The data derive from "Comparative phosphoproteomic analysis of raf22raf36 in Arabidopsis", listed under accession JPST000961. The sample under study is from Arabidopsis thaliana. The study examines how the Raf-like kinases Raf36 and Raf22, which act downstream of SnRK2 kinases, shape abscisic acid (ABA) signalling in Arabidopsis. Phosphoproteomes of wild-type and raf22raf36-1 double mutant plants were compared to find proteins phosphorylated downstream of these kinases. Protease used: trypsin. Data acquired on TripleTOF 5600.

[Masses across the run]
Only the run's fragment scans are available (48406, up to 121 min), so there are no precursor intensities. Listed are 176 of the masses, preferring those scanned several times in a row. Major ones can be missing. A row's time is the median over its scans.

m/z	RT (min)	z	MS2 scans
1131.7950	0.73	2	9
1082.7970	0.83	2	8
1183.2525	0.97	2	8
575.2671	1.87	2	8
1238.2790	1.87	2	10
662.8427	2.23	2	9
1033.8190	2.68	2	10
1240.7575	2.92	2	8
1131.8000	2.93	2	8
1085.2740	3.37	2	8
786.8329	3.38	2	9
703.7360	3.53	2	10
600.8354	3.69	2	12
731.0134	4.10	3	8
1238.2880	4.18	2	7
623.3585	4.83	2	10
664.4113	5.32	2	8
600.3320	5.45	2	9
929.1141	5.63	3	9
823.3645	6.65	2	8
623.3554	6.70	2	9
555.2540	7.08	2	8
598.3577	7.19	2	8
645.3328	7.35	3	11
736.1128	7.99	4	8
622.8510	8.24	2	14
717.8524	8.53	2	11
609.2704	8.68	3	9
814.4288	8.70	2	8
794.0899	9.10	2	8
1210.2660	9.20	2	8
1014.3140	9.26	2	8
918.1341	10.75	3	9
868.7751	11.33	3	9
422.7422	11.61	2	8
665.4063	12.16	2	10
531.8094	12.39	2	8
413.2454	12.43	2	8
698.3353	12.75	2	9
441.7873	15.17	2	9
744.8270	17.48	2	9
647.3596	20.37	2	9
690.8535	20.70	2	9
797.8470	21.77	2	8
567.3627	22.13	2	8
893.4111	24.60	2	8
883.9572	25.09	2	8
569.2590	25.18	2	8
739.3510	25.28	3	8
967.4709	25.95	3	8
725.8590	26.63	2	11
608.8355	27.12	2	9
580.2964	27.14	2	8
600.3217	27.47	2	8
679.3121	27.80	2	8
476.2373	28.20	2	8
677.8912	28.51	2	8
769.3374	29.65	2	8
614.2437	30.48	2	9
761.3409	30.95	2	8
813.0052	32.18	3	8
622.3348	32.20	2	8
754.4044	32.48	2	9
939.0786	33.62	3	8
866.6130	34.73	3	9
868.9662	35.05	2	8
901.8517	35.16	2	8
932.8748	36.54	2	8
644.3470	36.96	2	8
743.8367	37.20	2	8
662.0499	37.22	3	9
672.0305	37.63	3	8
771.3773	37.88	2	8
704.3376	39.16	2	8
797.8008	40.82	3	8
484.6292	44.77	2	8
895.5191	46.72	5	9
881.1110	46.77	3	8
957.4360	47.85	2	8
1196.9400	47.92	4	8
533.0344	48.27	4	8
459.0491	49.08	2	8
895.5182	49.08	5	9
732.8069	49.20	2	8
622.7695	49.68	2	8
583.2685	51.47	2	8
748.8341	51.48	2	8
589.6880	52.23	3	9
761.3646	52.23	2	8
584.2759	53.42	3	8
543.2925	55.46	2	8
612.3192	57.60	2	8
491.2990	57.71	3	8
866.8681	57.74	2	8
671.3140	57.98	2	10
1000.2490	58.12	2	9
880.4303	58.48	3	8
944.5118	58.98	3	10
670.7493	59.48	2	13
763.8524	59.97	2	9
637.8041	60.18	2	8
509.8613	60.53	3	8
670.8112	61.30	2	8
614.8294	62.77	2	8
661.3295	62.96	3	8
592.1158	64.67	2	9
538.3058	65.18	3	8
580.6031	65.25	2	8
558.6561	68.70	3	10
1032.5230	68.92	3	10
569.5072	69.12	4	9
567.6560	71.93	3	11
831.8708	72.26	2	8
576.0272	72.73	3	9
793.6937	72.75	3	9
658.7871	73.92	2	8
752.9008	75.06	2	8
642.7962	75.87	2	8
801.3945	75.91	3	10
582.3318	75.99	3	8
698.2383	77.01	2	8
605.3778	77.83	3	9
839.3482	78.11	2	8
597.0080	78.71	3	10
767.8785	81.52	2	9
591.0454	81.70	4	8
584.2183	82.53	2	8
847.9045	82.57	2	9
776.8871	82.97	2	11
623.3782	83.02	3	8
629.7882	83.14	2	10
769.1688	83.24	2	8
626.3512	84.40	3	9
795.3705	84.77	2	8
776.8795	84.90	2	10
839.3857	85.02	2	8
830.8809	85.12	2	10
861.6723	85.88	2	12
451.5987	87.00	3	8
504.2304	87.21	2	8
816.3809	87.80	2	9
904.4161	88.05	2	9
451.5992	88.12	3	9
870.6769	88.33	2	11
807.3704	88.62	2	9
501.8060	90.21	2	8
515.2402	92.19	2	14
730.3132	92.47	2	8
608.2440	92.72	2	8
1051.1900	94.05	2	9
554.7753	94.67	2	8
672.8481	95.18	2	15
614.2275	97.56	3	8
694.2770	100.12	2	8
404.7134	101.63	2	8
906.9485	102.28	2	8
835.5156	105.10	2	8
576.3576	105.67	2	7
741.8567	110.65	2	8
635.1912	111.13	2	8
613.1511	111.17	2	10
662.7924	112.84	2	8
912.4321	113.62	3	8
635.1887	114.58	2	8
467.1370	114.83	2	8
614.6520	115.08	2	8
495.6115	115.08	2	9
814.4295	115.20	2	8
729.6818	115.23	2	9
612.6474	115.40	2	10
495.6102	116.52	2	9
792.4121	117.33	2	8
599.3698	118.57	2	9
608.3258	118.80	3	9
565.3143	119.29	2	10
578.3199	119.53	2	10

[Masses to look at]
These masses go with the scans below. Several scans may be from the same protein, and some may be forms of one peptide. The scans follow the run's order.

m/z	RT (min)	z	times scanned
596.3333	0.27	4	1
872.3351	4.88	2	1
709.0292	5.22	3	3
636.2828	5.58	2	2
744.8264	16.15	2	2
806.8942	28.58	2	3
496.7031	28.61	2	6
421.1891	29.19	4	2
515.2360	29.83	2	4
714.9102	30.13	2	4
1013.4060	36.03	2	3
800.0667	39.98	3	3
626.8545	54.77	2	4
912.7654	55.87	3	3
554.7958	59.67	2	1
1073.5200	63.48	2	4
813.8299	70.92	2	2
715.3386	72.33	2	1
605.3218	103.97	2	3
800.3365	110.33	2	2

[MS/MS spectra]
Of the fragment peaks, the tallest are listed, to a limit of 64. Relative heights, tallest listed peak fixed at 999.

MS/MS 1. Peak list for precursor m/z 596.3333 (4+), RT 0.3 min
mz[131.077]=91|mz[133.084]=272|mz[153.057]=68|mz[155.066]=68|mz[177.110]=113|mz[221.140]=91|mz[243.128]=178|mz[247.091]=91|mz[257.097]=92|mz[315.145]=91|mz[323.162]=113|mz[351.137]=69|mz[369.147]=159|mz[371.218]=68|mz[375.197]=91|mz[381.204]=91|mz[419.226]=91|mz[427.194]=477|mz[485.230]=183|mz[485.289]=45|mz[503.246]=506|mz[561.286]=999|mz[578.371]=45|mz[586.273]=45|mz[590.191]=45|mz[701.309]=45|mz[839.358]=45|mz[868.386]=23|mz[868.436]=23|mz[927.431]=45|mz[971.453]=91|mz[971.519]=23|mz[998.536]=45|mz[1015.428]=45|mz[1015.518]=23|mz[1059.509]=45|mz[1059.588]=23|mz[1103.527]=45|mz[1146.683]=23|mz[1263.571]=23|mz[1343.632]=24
Identified fragments: -
Candidate: no reliable match

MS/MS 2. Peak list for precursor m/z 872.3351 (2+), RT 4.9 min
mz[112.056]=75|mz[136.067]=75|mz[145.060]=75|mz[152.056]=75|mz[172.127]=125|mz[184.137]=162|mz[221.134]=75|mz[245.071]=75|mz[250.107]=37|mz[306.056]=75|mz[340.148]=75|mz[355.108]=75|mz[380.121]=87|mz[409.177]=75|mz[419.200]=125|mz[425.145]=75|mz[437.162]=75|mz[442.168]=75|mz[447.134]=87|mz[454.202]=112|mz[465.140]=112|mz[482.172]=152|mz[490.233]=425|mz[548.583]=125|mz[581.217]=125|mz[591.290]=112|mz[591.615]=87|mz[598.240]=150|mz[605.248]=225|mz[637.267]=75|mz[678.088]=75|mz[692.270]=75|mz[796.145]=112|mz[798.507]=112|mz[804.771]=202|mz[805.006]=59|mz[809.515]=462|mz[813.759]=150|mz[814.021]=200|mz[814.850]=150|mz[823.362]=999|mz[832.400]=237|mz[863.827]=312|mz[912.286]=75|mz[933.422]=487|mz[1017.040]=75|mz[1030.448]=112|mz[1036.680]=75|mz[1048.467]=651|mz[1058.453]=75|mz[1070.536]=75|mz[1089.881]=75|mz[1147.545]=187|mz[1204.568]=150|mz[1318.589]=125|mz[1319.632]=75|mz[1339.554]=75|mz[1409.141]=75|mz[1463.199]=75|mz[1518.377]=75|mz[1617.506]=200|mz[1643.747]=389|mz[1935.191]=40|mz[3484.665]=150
Identified fragments:
mz,ion
145.06,b2
442.17,b5-H3PO4
490.23,y4
605.25,y5
823.36,precursor-H3PO4++
832.40,y7
863.83,precursor-NH3++
933.42,y8
1030.45,y9-H2O
1048.47,y9
1147.55,y10
1204.57,y11
1318.59,y12
Candidate: SGS[+79.9663]NNGVDTNLDAEDR
Reliability: likely
Could also be: S[+79.9663]GSNNGVDTNLDAEDR [unlikely]
The doubt is over which residue is modified.
Source protein: Probable sucrose-phosphate synthase 2 (SPS2, Q9FY54)

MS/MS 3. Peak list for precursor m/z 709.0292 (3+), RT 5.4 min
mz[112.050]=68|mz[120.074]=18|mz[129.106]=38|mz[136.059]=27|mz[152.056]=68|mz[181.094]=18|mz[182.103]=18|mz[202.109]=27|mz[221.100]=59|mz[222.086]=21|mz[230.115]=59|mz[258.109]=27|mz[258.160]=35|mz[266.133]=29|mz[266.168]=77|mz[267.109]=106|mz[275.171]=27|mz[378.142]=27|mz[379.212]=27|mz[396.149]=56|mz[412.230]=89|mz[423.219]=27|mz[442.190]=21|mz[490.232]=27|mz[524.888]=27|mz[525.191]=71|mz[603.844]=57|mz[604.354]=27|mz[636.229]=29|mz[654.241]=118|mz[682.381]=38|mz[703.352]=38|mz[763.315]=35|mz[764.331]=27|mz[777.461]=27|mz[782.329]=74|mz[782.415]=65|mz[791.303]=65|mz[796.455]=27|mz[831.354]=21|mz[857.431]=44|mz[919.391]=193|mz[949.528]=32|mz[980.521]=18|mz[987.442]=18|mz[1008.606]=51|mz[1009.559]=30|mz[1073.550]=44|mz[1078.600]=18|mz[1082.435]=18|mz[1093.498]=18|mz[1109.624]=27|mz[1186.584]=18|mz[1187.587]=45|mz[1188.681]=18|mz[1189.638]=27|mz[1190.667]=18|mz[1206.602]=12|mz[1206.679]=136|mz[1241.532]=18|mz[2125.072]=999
Identified fragments:
mz,ion
267.11,b2
275.17,y2
378.14,b3-H2O
396.15,b3
412.23,y3
525.19,b4
603.84,y10++
636.23,b5-H2O
654.24,b5
682.38,int PTLLEQ
703.35,precursor-NH3+++
782.42,y6
791.30,b6
857.43,b14++
919.39,b7
1109.62,y9
1188.68,y10-H2O
1189.64,y10-NH3
1206.68,y10
2125.07,precursor
Candidate: HEEEEHKPTLLEQLHQK
Reliability: confident
Source protein: Dehydrin ERD10 (ERD10, P42759)

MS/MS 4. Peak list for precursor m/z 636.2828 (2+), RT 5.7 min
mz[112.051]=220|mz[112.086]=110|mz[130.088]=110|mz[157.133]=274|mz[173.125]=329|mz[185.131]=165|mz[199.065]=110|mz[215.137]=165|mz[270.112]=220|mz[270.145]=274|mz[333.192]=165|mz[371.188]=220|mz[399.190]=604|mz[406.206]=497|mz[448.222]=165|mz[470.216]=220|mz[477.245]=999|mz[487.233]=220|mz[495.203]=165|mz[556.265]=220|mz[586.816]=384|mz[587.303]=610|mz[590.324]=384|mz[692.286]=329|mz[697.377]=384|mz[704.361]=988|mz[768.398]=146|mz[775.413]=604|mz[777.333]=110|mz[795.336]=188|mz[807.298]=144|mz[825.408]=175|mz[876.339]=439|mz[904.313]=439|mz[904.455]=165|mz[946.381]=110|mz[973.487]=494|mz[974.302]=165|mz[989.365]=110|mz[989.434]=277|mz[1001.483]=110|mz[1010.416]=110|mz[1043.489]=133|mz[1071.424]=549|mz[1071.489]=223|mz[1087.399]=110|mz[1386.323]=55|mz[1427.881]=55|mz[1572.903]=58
Identified fragments:
mz,ion
112.09,immonium R-NH3
157.13,int IA-CO
173.13,a2
185.13,int IA
270.15,b3-H3PO4
399.19,b4-H3PO4
406.21,y4
470.22,b5-H3PO4
477.25,y5
487.23,y10-H3PO4++
587.30,precursor-H3PO4++
590.32,y6
704.36,y7
768.40,b8-H3PO4
775.41,y8
777.33,b7-H2O
795.34,b7
825.41,b9-H3PO4
904.46,y9
973.49,y10-H3PO4
1010.42,b10
Candidate: SIS[+79.9663]EANIAGSSR
Reliability: probable
Could also be: S[+79.9663]ISEANIAGSSR [unlikely]
The doubt is over which residue is modified.
Source protein: Potassium transporter 3 (POT3, Q9FE38)

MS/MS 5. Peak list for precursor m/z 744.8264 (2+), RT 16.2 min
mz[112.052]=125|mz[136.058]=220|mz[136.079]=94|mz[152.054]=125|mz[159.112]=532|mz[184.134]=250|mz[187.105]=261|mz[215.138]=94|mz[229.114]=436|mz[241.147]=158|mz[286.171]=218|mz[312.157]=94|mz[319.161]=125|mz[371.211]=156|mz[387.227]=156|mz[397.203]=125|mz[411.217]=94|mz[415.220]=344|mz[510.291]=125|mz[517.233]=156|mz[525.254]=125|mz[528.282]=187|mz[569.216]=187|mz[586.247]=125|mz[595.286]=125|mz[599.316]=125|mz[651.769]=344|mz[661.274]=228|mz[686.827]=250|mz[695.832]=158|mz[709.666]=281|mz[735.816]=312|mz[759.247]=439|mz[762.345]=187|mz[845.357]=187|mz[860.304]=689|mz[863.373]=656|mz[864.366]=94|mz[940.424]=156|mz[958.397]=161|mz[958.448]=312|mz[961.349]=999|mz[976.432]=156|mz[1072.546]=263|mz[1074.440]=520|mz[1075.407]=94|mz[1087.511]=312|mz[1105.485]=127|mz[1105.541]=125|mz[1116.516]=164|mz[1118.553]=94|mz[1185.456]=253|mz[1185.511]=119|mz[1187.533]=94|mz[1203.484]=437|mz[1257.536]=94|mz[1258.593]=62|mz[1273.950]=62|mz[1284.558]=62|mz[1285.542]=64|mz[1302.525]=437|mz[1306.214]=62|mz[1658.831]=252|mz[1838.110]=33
Identified fragments:
mz,ion
159.11,a2
187.11,b2
215.14,int LT
286.17,b3
319.16,y3
397.20,b4-H2O
415.22,b4
510.29,b5-H2O
517.23,y5-H3PO4
651.77,y12++
661.27,y7-H3PO4
695.83,precursor-H3PO4++
735.82,precursor-H2O++
759.25,y7
860.30,y8
863.37,y9-H3PO4
961.35,y9
1074.44,y10
1105.49,y11-H3PO4
1185.46,y11-H2O
1187.53,b12-H3PO4
1203.48,y11
1284.56,y12-H2O
1285.54,b12
1302.53,y12
Candidate: SVVELTTGSS[+79.9663]EDGK
Reliability: probable
Could also be: SVVELTTGS[+79.9663]SEDGK [unlikely]
The doubt is over which residue is modified.
Source protein: Oligouridylate-binding protein 1C (UBP1C, Q9LJH8)

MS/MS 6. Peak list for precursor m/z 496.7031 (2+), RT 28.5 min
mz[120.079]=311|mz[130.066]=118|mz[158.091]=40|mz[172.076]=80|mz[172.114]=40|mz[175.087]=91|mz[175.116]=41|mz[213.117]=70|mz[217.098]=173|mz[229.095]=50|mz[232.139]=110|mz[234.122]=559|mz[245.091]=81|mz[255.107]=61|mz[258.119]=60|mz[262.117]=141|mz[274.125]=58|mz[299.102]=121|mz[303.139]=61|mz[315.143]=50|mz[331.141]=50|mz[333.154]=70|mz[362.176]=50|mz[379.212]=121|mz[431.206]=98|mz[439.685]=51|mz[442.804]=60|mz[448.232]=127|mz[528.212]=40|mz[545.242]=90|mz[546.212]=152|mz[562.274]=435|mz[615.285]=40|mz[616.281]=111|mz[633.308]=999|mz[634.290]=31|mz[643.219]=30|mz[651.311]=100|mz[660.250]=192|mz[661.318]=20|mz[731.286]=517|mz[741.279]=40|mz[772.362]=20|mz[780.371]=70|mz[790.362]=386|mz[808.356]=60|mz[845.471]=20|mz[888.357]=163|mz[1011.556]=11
Identified fragments:
mz,ion
120.08,immonium F
158.09,y1-NH3
175.12,y1
232.14,y2
234.12,a2
245.09,b2-NH3
262.12,b2
315.14,b3-H2O
333.15,b3
362.18,y3-NH3
379.21,y3
439.69,y7++
448.23,y4-H3PO4
546.21,y4
562.27,y5-H3PO4
633.31,y6-H3PO4
643.22,y5-NH3
660.25,y5
731.29,y6
780.37,y7-H3PO4
Candidate: NFANS[+79.9663]FGR
Reliability: confident
Source protein: Protein PLASTID MOVEMENT IMPAIRED 1 (PMI1, Q9C8E6)

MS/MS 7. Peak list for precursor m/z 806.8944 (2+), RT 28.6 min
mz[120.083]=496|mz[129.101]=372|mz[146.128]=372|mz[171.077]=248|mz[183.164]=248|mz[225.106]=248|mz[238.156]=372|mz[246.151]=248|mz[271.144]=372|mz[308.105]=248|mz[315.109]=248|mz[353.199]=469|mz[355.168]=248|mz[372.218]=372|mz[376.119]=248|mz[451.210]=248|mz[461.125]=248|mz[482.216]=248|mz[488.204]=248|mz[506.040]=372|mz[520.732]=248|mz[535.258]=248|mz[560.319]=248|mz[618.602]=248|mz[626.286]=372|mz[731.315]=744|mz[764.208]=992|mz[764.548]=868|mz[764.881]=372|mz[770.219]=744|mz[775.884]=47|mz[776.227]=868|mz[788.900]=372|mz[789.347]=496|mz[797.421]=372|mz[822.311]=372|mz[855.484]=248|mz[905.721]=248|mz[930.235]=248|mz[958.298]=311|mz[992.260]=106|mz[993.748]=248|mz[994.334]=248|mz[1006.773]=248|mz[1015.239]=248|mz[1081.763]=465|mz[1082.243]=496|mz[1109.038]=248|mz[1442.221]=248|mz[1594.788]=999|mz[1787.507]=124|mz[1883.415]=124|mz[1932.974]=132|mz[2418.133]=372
Identified fragments: -
Candidate: none found

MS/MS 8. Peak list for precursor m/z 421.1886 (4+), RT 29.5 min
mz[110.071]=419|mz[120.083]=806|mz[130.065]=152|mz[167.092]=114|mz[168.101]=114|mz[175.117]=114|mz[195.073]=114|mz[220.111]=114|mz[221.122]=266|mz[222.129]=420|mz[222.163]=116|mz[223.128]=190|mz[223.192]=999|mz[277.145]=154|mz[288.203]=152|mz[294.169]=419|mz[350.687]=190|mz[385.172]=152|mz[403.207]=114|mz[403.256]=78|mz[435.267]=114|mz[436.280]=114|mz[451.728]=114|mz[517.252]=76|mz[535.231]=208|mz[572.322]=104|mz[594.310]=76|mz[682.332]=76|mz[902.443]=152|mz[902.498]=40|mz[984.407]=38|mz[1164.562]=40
Identified fragments:
mz,ion
110.07,immonium H
120.08,immonium F
175.12,y1
277.15,b2-NH3
288.20,y2
294.17,b2
385.17,b7-H3PO4++
435.27,y3
451.73,y8++
535.23,b5-H3PO4
572.32,y4
902.44,y8
1164.56,y10
Candidate: RHS[+79.9663]GDFSDAGHFLR
Reliability: confident
Source protein: FCS-Like Zinc finger 6 (FLZ6, Q9SGZ8)

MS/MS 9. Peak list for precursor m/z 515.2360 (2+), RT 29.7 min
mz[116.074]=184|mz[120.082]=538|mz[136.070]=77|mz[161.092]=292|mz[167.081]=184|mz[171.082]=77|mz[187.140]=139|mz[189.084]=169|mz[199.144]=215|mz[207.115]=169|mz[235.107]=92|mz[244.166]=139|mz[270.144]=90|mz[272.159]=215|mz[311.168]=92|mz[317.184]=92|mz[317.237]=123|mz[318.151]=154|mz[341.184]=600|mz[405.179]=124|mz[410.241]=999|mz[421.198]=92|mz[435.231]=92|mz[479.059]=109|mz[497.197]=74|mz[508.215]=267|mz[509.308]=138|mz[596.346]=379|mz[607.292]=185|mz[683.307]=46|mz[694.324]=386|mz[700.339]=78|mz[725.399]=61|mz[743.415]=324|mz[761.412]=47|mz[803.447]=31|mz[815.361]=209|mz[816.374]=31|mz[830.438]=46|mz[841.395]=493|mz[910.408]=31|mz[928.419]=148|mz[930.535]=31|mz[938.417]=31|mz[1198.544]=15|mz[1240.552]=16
Identified fragments:
mz,ion
120.08,immonium F
161.09,a2
189.08,b2
207.12,int SF-CO
235.11,int SF
244.17,y2
318.15,b3-H2O
405.18,b4-H2O
410.24,y4-H3PO4
421.20,y7++
508.22,y4
509.31,y5-H3PO4
596.35,y6-H3PO4
607.29,y5
694.32,y6
743.42,y7-H3PO4
830.44,y8-H3PO4
841.40,y7
910.41,y8-H2O
928.42,y8
Candidate: TSFSVPS[+79.9663]PK
Reliability: confident
Source protein: Protein PLASTID MOVEMENT IMPAIRED 1 (PMI1, Q9C8E6)

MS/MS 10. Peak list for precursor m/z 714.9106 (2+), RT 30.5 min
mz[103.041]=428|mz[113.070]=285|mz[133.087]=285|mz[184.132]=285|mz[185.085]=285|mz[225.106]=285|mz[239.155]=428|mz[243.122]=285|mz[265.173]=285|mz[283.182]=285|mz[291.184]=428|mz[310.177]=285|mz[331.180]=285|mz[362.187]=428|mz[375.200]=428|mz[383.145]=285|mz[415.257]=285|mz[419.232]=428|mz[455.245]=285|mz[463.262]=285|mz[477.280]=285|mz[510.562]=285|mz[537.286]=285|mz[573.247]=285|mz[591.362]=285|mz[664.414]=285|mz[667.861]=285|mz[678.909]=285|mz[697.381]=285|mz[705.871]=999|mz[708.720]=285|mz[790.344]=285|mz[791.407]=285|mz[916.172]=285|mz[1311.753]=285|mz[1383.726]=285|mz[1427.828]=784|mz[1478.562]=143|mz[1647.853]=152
Identified fragments: -
Candidate: unassigned

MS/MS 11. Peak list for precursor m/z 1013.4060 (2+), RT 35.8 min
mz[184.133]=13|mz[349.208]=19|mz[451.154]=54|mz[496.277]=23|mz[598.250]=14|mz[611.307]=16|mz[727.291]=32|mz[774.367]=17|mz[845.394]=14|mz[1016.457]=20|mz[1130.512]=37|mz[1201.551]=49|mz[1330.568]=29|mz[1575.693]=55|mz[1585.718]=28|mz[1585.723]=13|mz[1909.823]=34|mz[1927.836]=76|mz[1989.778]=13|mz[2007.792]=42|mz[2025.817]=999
Identified fragments:
mz,ion
349.21,y3
496.28,y4
598.25,b7-H3PO4
611.31,y5
727.29,b8-H3PO4
774.37,y6
845.39,y7
1016.46,y9
1130.51,y10
1201.55,y11
1585.72,y15
2025.82,precursor
Candidate: GSES[+79.9663]PGTEANGNAYDFTTK
Reliability: probable
Could also be: GS[+79.9663]ESPGTEANGNAYDFTTK [unlikely]
The doubt is over which residue is modified.
Source protein: Serine/threonine protein phosphatase 2A 55 kDa regulatory subunit B beta isoform (PP2AB2, Q39247)

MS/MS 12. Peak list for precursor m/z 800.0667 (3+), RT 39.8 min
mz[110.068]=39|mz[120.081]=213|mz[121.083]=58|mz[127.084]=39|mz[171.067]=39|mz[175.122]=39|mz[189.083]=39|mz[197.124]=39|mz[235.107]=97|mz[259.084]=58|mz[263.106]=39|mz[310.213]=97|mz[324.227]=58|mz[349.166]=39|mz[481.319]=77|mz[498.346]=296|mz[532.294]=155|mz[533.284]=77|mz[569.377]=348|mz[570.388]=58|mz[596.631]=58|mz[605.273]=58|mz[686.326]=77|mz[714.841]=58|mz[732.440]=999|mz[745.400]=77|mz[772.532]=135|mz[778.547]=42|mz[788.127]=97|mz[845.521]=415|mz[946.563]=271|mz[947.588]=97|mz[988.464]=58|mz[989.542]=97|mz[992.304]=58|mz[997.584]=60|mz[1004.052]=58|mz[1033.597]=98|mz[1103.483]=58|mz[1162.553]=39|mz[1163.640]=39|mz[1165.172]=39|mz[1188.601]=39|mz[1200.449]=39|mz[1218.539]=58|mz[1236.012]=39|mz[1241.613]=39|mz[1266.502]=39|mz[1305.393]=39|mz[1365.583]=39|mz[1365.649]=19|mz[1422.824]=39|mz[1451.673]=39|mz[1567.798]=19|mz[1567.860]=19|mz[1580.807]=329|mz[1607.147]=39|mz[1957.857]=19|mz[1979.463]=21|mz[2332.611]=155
Identified fragments:
mz,ion
120.08,immonium F
121.08,immonium F iso1
175.12,y1
235.11,int FS
310.21,b3
324.23,int PII
481.32,y4-NH3
498.35,y4
569.38,y5
732.44,y6
845.52,y7
946.56,y8
988.46,y15++
1033.60,y9
1103.48,b8
1163.64,y10-NH3
1365.58,b10
1567.80,y14
1957.86,y15-H2O
Candidate: VPIIC[+305.0682]TGNDFSTLYAPLIR
Reliability: probable
Source protein: Ribulose bisphosphate carboxylase/oxygenase activase, chloroplastic (RCA, P10896)

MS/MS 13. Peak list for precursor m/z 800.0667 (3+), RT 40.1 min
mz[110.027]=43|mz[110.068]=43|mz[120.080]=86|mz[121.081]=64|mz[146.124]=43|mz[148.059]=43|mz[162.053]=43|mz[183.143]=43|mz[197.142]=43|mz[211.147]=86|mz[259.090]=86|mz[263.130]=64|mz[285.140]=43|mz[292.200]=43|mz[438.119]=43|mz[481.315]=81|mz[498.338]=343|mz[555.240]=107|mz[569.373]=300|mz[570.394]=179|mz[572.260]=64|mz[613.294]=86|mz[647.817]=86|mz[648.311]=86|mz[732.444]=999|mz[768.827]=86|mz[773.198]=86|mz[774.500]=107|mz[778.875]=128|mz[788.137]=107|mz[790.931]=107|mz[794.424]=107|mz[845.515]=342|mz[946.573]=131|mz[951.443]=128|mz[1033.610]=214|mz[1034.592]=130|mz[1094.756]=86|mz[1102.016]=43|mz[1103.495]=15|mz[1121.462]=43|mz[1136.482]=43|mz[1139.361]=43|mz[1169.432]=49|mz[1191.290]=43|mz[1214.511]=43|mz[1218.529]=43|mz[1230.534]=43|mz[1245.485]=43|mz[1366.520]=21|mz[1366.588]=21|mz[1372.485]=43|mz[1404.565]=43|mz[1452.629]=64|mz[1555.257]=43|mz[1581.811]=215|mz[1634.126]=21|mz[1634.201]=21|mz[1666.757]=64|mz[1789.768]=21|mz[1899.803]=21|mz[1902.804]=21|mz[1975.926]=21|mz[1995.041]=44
Same precursor as scan 12 and at about the same time. The peaks in common include that scan's b8, y4, y5, y6, y7, y8 and y9.
Identified fragments:
mz,ion
120.08,immonium F
211.15,int PI
292.20,b3-H2O
481.32,y4-NH3
498.34,y4
569.37,y5
732.44,y6
845.52,y7
946.57,y8
1033.61,y9
1103.50,b8
1218.53,b9
1452.63,b11
1666.76,b13
1975.93,y15
Candidate: VPIIC[+305.0682]TGNDFSTLYAPLIR
Reliability: likely
Source protein: Ribulose bisphosphate carboxylase/oxygenase activase, chloroplastic (RCA, P10896), if the peptide is right

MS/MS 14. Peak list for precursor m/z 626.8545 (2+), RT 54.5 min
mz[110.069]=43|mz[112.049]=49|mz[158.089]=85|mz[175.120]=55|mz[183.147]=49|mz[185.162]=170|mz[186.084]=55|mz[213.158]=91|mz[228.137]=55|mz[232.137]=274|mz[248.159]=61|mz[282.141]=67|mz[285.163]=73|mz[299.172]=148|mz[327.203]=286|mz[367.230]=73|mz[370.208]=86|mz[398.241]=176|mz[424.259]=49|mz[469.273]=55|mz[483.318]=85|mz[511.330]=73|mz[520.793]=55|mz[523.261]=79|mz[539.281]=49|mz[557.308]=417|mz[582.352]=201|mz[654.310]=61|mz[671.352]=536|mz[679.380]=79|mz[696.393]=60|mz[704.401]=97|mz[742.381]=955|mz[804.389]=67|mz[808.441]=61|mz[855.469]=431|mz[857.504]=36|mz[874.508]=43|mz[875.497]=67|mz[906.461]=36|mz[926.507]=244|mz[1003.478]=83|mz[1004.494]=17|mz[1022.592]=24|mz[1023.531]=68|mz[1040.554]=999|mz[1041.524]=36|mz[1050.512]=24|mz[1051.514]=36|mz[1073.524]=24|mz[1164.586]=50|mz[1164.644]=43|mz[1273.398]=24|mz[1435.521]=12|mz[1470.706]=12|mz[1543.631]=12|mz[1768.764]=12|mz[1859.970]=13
Identified fragments:
mz,ion
175.12,y1
185.16,a2
213.16,b2
228.14,int IN
232.14,y2
299.17,int INA
327.20,b3
370.21,int NALA
398.24,b4
511.33,b5
557.31,y5
582.35,b6
654.31,y6-NH3
671.35,y6
679.38,b7-NH3
696.39,b7
742.38,y7
855.47,y8
926.51,y9
1023.53,y10-NH3
1040.55,y10
Candidate: VINALANPIDGR
Reliability: confident
Source protein: ATP synthase subunit alpha, chloroplastic (atpA, P56757)

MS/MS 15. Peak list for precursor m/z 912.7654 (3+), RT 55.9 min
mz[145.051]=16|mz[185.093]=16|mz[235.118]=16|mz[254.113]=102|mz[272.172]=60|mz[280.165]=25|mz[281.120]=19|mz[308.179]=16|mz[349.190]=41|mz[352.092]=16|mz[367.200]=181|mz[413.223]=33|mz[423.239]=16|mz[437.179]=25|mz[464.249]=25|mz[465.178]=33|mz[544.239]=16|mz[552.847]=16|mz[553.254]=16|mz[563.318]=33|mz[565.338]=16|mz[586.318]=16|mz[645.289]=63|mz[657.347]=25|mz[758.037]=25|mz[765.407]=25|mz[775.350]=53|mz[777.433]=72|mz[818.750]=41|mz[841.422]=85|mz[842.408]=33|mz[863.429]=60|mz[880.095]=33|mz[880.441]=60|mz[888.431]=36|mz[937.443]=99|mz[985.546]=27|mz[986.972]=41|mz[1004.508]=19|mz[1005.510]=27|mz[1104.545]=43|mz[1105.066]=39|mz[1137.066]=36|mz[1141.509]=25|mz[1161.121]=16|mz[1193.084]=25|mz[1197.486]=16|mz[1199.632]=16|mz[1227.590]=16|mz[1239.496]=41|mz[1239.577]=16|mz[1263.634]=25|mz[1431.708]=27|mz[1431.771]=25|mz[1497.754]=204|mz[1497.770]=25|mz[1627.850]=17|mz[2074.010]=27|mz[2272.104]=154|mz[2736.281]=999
Identified fragments:
mz,ion
185.09,b2
254.11,b3-H3PO4
272.17,y2
352.09,b3
367.20,b4-H3PO4
423.24,int LTHA
437.18,a4
464.25,b5-H3PO4
465.18,b4
657.35,int PHLTHA
765.41,b8-H3PO4
841.42,y7
880.10,precursor-H3PO4+++
937.44,y17++
986.97,y18++
1193.08,y22++
1227.59,y23-H3PO4++
1239.50,b12
1263.63,y11
1497.77,y13
2074.01,y19
2272.10,y21
2736.28,precursor
Candidate: SPS[+79.9663]LPTTVSSSDPHLTHAPVPM[+15.9949]EPR
Reliability: possible
Could also be: S[+79.9663]PSLPTTVSSSDPHLTHAPVPM[+15.9949]EPR [unlikely]
The doubt is over which residue is modified.
Source protein: hypothetical protein (AT9943_LOCUS18664, A0A7G2F6T4)

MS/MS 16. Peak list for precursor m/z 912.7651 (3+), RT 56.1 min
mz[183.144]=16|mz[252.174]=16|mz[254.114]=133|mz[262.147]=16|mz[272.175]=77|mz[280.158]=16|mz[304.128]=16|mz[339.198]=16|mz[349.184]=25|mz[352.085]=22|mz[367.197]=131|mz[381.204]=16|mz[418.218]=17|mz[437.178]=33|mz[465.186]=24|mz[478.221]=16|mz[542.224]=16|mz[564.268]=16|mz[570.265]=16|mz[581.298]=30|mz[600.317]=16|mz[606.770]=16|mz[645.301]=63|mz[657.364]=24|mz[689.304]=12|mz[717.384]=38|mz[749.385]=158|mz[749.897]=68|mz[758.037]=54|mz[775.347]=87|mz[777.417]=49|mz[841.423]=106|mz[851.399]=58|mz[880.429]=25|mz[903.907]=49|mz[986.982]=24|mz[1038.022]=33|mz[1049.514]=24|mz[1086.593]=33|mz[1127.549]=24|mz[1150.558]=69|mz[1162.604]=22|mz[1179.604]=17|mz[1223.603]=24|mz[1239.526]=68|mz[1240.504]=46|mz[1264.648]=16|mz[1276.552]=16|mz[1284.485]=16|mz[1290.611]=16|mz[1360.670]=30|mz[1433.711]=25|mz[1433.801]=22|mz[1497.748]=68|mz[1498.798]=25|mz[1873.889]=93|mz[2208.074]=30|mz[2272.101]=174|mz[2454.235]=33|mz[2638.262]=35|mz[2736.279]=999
Identified fragments:
mz,ion
254.11,b3-H3PO4
272.18,y2
352.09,b3
367.20,b4-H3PO4
437.18,int SDPH
645.30,y5
717.38,y13-CH4SO++
749.39,y13++
841.42,y7
903.91,b17-H2O++
986.98,y18++
1049.51,y9
1127.55,y21-H2O++
1150.56,y10
1239.53,b12
1497.75,y13
1873.89,y17
2272.10,y21
2454.24,y23-H2O
2736.28,precursor
Candidate: S[+79.9663]PSLPTTVSSSDPHLTHAPVPM[+15.9949]EPR
Reliability: likely
Could also be: SPS[+79.9663]LPTTVSSSDPHLTHAPVPM[+15.9949]EPR [unlikely]
The doubt is over which residue is modified.
Source protein: hypothetical protein (AT9943_LOCUS18664, A0A7G2F6T4)

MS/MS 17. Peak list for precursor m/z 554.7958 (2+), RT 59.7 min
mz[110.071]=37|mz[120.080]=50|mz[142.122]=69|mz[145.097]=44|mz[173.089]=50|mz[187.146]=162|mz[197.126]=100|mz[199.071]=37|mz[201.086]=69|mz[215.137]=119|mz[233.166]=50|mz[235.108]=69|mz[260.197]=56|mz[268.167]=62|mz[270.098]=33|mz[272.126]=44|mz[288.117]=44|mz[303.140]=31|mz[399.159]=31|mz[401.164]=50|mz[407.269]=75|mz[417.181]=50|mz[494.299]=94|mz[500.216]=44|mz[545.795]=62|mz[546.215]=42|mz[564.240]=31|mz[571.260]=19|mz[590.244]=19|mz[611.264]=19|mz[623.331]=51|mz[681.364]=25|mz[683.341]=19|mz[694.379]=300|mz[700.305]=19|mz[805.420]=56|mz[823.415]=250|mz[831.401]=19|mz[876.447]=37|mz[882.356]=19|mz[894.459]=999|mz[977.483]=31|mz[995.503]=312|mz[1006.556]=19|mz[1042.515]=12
Identified fragments:
mz,ion
120.08,immonium F
187.15,a2
197.13,b2-H2O
201.09,int AE
215.14,b2
235.11,int SF
260.20,y2
268.17,b3-H2O
272.13,int AEA
288.12,int AES
401.16,int AEAE
407.27,y3
494.30,y4
545.80,precursor-H2O++
623.33,y5
694.38,y6
805.42,y7-H2O
823.42,y7
831.40,b8-H2O
876.45,y8-H2O
894.46,y8
977.48,y9-H2O
995.50,y9
Candidate: LTAEAESFLK
Reliability: confident
Source protein: ATP synthase subunit alpha, chloroplastic (atpA, P56757)

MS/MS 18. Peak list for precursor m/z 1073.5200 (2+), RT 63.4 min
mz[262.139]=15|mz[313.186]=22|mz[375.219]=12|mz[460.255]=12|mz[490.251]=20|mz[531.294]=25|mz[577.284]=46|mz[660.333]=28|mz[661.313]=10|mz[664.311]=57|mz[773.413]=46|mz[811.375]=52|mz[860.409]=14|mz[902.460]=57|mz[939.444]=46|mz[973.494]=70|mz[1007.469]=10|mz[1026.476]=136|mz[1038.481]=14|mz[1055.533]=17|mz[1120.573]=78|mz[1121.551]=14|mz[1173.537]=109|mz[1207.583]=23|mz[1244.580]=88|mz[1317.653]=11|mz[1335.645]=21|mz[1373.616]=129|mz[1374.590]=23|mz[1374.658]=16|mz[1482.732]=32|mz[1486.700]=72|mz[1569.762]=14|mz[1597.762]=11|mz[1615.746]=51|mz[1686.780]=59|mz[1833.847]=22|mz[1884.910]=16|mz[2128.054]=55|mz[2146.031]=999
Identified fragments:
mz,ion
262.14,y2
313.19,b3
375.22,y3
460.26,b4
490.25,y4
531.29,b5
577.28,y5
660.33,b6
664.31,y6
773.41,b7
811.38,y7
902.46,b8
939.44,y8
973.49,b9
1026.48,y9
1120.57,b10
1173.54,y10
1207.58,b11
1244.58,y11
1317.65,b12-H2O
1335.65,b12
1373.62,y12
1482.73,b13
1486.70,y13
1569.76,b14
1597.76,y14-H2O
1615.75,y14
1686.78,y15
1833.85,y16
1884.91,b17
2146.03,precursor
Candidate: LAQFAELEAFSQFSSDLDK
Reliability: confident
Source protein: ATP synthase subunit alpha, chloroplastic (atpA, P56757)

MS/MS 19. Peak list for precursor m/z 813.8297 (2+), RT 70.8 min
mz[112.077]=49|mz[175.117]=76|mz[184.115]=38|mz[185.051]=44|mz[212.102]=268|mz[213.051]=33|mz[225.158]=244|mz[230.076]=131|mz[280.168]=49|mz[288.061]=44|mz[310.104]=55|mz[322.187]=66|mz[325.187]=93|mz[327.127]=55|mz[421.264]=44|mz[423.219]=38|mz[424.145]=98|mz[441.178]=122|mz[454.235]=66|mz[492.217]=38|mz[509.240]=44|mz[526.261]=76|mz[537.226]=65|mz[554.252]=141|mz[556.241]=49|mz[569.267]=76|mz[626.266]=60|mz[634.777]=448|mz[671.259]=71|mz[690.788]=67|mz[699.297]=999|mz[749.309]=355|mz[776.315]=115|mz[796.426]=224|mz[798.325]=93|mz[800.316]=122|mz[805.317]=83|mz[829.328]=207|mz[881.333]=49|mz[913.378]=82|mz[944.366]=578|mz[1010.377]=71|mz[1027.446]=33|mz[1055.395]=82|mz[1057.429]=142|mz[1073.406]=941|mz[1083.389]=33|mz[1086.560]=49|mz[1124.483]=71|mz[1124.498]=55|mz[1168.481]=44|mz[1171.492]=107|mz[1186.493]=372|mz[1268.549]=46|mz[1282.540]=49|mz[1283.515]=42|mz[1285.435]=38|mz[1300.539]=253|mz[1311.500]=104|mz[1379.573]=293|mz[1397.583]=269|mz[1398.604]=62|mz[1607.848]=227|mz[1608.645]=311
Identified fragments:
mz,ion
175.12,y1
212.10,int NP
213.05,b2-NH3
230.08,b2
310.10,b3-NH3
322.19,y2
325.19,int PNI
327.13,b3
421.26,y3
424.15,b4-NH3
441.18,b4
526.26,a5
537.23,b5-NH3
554.25,b5
690.79,y9-NH3++
699.30,y9++
798.33,b7
805.32,precursor-NH3++
829.33,y4
944.37,y5
1055.40,y6-H2O
1073.41,y6
1168.48,y7-H2O
1186.49,y7
1282.54,y8-H2O
1283.52,y8-NH3
1300.54,y8
1379.57,y9-H2O
1397.58,y9
Candidate: DNPNIEDC[+305.0682]VFR
Reliability: probable
Source protein: Peptidyl-prolyl cis-trans isomerase CYP38, chloroplastic (CYP38, Q9SSA5)

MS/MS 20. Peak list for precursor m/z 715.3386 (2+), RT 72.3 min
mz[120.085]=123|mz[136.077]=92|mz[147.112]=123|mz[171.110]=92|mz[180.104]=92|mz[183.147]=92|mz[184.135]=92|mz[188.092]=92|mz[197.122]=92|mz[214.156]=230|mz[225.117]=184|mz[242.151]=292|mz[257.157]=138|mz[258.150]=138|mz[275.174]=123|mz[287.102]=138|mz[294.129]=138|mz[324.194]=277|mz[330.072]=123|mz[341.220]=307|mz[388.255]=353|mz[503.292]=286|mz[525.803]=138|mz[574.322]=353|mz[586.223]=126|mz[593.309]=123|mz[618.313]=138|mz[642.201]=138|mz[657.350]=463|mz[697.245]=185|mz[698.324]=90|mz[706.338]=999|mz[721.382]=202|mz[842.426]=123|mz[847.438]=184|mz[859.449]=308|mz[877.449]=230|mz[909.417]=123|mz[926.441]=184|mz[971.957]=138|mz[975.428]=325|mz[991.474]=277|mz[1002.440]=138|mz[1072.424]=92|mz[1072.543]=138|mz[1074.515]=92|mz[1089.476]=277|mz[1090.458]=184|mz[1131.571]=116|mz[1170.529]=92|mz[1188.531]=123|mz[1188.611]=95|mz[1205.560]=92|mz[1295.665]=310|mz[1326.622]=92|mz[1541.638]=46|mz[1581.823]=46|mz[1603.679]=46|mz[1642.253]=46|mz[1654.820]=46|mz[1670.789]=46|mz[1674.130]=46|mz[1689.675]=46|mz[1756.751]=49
Identified fragments:
mz,ion
147.11,y1
214.16,a2
242.15,b2
258.15,y2-NH3
275.17,y2
324.19,b3-NH3
341.22,b3
388.26,y3
503.29,y4
574.32,y5
706.34,precursor-H2O++
721.38,y6
877.45,y8-H3PO4
975.43,y8
991.47,y9-H3PO4
1072.42,y9-NH3
1089.48,y9
1170.53,y10-H2O
1188.53,y10
Candidate: QLVNS[+79.9663]SFADLQK
Reliability: possible
Could also be: QLVNSS[+79.9663]FADLQK [possible]
The doubt is over which residue is modified.
Source protein: Delta-1-pyrroline-5-carboxylate synthase A (P5CSA, P54887) (or a close relative)

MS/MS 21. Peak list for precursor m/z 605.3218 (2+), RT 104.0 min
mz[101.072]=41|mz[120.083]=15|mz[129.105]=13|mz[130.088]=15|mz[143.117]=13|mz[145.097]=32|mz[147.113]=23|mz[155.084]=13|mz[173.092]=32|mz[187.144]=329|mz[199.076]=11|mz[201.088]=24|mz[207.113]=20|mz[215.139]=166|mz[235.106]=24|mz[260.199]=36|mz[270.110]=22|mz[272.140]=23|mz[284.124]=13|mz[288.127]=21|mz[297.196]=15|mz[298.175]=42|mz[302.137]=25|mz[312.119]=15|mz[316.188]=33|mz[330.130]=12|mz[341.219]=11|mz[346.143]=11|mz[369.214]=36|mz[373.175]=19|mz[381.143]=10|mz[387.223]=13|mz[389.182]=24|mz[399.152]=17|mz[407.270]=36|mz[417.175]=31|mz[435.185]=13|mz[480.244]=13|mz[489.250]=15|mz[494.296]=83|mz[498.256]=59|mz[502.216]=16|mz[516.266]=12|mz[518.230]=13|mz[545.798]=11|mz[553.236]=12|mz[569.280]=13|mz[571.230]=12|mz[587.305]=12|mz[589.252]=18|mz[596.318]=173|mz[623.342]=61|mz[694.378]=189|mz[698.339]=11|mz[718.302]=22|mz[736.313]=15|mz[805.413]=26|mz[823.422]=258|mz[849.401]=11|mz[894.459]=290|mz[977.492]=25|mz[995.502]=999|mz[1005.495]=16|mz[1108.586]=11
Compared with scan 17, this peptide measures about 101.05 Da heavier. Recurring here: that scan's y2, y3, y4, y5, y6, y7, y8 and y9. Shifted by that mass: scan 17's b2 to 316.19 (b3 here).
Identified fragments:
mz,ion
120.08,immonium F
130.09,y1-NH3
145.10,int TA-CO
147.11,y1
155.08,int TA-H2O
173.09,int TA
187.14,a2
201.09,int AE
207.11,int SF-CO
215.14,b2
235.11,int SF
260.20,y2
284.12,int TAE-H2O
298.18,b3-H2O
302.14,int TAE
312.12,int EAE-H2O
316.19,b3
330.13,int EAE
369.21,b4-H2O
373.18,int TAEA
387.22,b4
407.27,y3
435.19,int AESF
489.25,y9-H2O++
494.30,y4
498.26,y9++
516.27,b5
545.80,y10-H2O++
587.31,b6
596.32,precursor-H2O++
623.34,y5
694.38,y6
698.34,b7-H2O
805.41,y7-H2O
823.42,y7
894.46,y8
977.49,y9-H2O
995.50,y9
1108.59,y10
Candidate: TLTAEAESFLK
Reliability: confident
Source protein: ATP synthase subunit alpha, chloroplastic (atpA, P56757)

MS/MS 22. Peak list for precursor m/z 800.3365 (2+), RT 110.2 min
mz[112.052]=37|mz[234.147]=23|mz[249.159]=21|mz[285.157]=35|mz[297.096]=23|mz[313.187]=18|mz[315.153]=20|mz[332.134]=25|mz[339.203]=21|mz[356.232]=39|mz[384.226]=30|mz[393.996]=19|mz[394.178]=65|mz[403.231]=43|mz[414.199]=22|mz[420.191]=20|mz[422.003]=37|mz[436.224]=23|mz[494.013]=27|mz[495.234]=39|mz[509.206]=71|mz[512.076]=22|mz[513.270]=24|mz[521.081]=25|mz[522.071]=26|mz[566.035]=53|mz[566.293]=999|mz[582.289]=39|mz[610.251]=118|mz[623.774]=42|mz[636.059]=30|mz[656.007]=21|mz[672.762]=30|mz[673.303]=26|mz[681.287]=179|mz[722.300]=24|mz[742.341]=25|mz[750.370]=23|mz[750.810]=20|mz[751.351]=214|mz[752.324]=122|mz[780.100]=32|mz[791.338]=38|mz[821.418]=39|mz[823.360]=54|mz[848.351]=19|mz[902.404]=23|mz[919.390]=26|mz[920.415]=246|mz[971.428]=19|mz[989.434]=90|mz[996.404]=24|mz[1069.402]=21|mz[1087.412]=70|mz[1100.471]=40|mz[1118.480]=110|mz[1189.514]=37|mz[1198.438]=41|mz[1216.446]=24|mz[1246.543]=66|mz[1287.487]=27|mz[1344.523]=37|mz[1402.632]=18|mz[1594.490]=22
Identified fragments:
mz,ion
234.15,y2
285.16,int GVGA
313.19,b4
356.23,a5
384.23,b5
394.18,y3
509.21,y4
513.27,b6
582.29,b7-H3PO4
610.25,y5
623.77,y13-H3PO4++
672.76,y13++
673.30,y14-H3PO4++
681.29,y6
722.30,y14++
750.37,b9-H3PO4
750.81,y15++
751.35,precursor-H3PO4++
752.32,y7
791.34,precursor-H2O++
821.42,b10-H3PO4
823.36,y8
848.35,b9
902.40,y9-H2O
919.39,b10
920.42,y9
989.43,y10-H3PO4
1069.40,y10-H2O
1087.41,y10
1118.48,y11-H3PO4
1189.51,y12-H3PO4
1198.44,y11-H2O
1216.45,y11
1246.54,y13-H3PO4
1287.49,y12
1344.52,y13
1402.63,y15-H3PO4
Candidate: VGVGAES[+79.9663]PAAATDC[+57.0215]SK
Reliability: confident
Source protein: Dentin sialophosphoprotein-like protein (T5N23_120, Q9M1S4)

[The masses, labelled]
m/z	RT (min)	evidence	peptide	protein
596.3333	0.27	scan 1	no label	-
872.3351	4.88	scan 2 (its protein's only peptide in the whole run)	SGS[+79.9663]NNGVDTNLDAEDR (site uncertain)	SPS2 (rests on one peptide)
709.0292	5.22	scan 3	HEEEEHKPTLLEQLHQK	ERD10
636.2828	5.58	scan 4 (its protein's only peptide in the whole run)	SIS[+79.9663]EANIAGSSR (site uncertain)	POT3 (rests on one peptide)
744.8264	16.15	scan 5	SVVELTTGSS[+79.9663]EDGK (site uncertain)	UBP1C
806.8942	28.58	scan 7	no label	-
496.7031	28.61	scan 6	NFANS[+79.9663]FGR	PMI1
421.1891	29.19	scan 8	RHS[+79.9663]GDFSDAGHFLR	FLZ6
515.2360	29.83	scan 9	TSFSVPS[+79.9663]PK	PMI1
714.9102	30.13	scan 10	no label	-
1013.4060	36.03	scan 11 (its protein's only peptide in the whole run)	GSES[+79.9663]PGTEANGNAYDFTTK (site uncertain)	PP2AB2 (rests on one peptide)
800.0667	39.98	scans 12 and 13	VPIIC[+305.0682]TGNDFSTLYAPLIR	RCA
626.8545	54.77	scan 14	VINALANPIDGR	atpA
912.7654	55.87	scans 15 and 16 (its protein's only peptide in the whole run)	S[+79.9663]PSLPTTVSSSDPHLTHAPVPM[+15.9949]EPR (site uncertain)	hypothetical protein (A0A7G2F6T4) (rests on one peptide)
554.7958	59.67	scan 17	LTAEAESFLK	atpA
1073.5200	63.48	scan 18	LAQFAELEAFSQFSSDLDK	atpA
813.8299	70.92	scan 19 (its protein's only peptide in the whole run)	DNPNIEDC[+305.0682]VFR	CYP38 (rests on one peptide)
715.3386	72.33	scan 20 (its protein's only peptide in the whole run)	QLVNS[+79.9663]SFADLQK (site uncertain)	P5CSA (or a close relative) (rests on one peptide)
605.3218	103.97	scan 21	TLTAEAESFLK	atpA
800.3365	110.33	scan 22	VGVGAES[+79.9663]PAAATDC[+57.0215]SK	Dentin sialophosphoprotein-like protein (Q9M1S4)

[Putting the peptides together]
- Scans 6 and 9: 2 peptides of Protein PLASTID MOVEMENT IMPAIRED 1 (PMI1, Q9C8E6). These scans cover residues 310-317 and 322-330 of its 843 residues.
- Scans 14, 17, 18 and 21: 4 peptides of ATP synthase subunit alpha, chloroplastic (atpA, P56757). These scans cover residues 108-119, 387-405 and 481-491 of its 507 residues.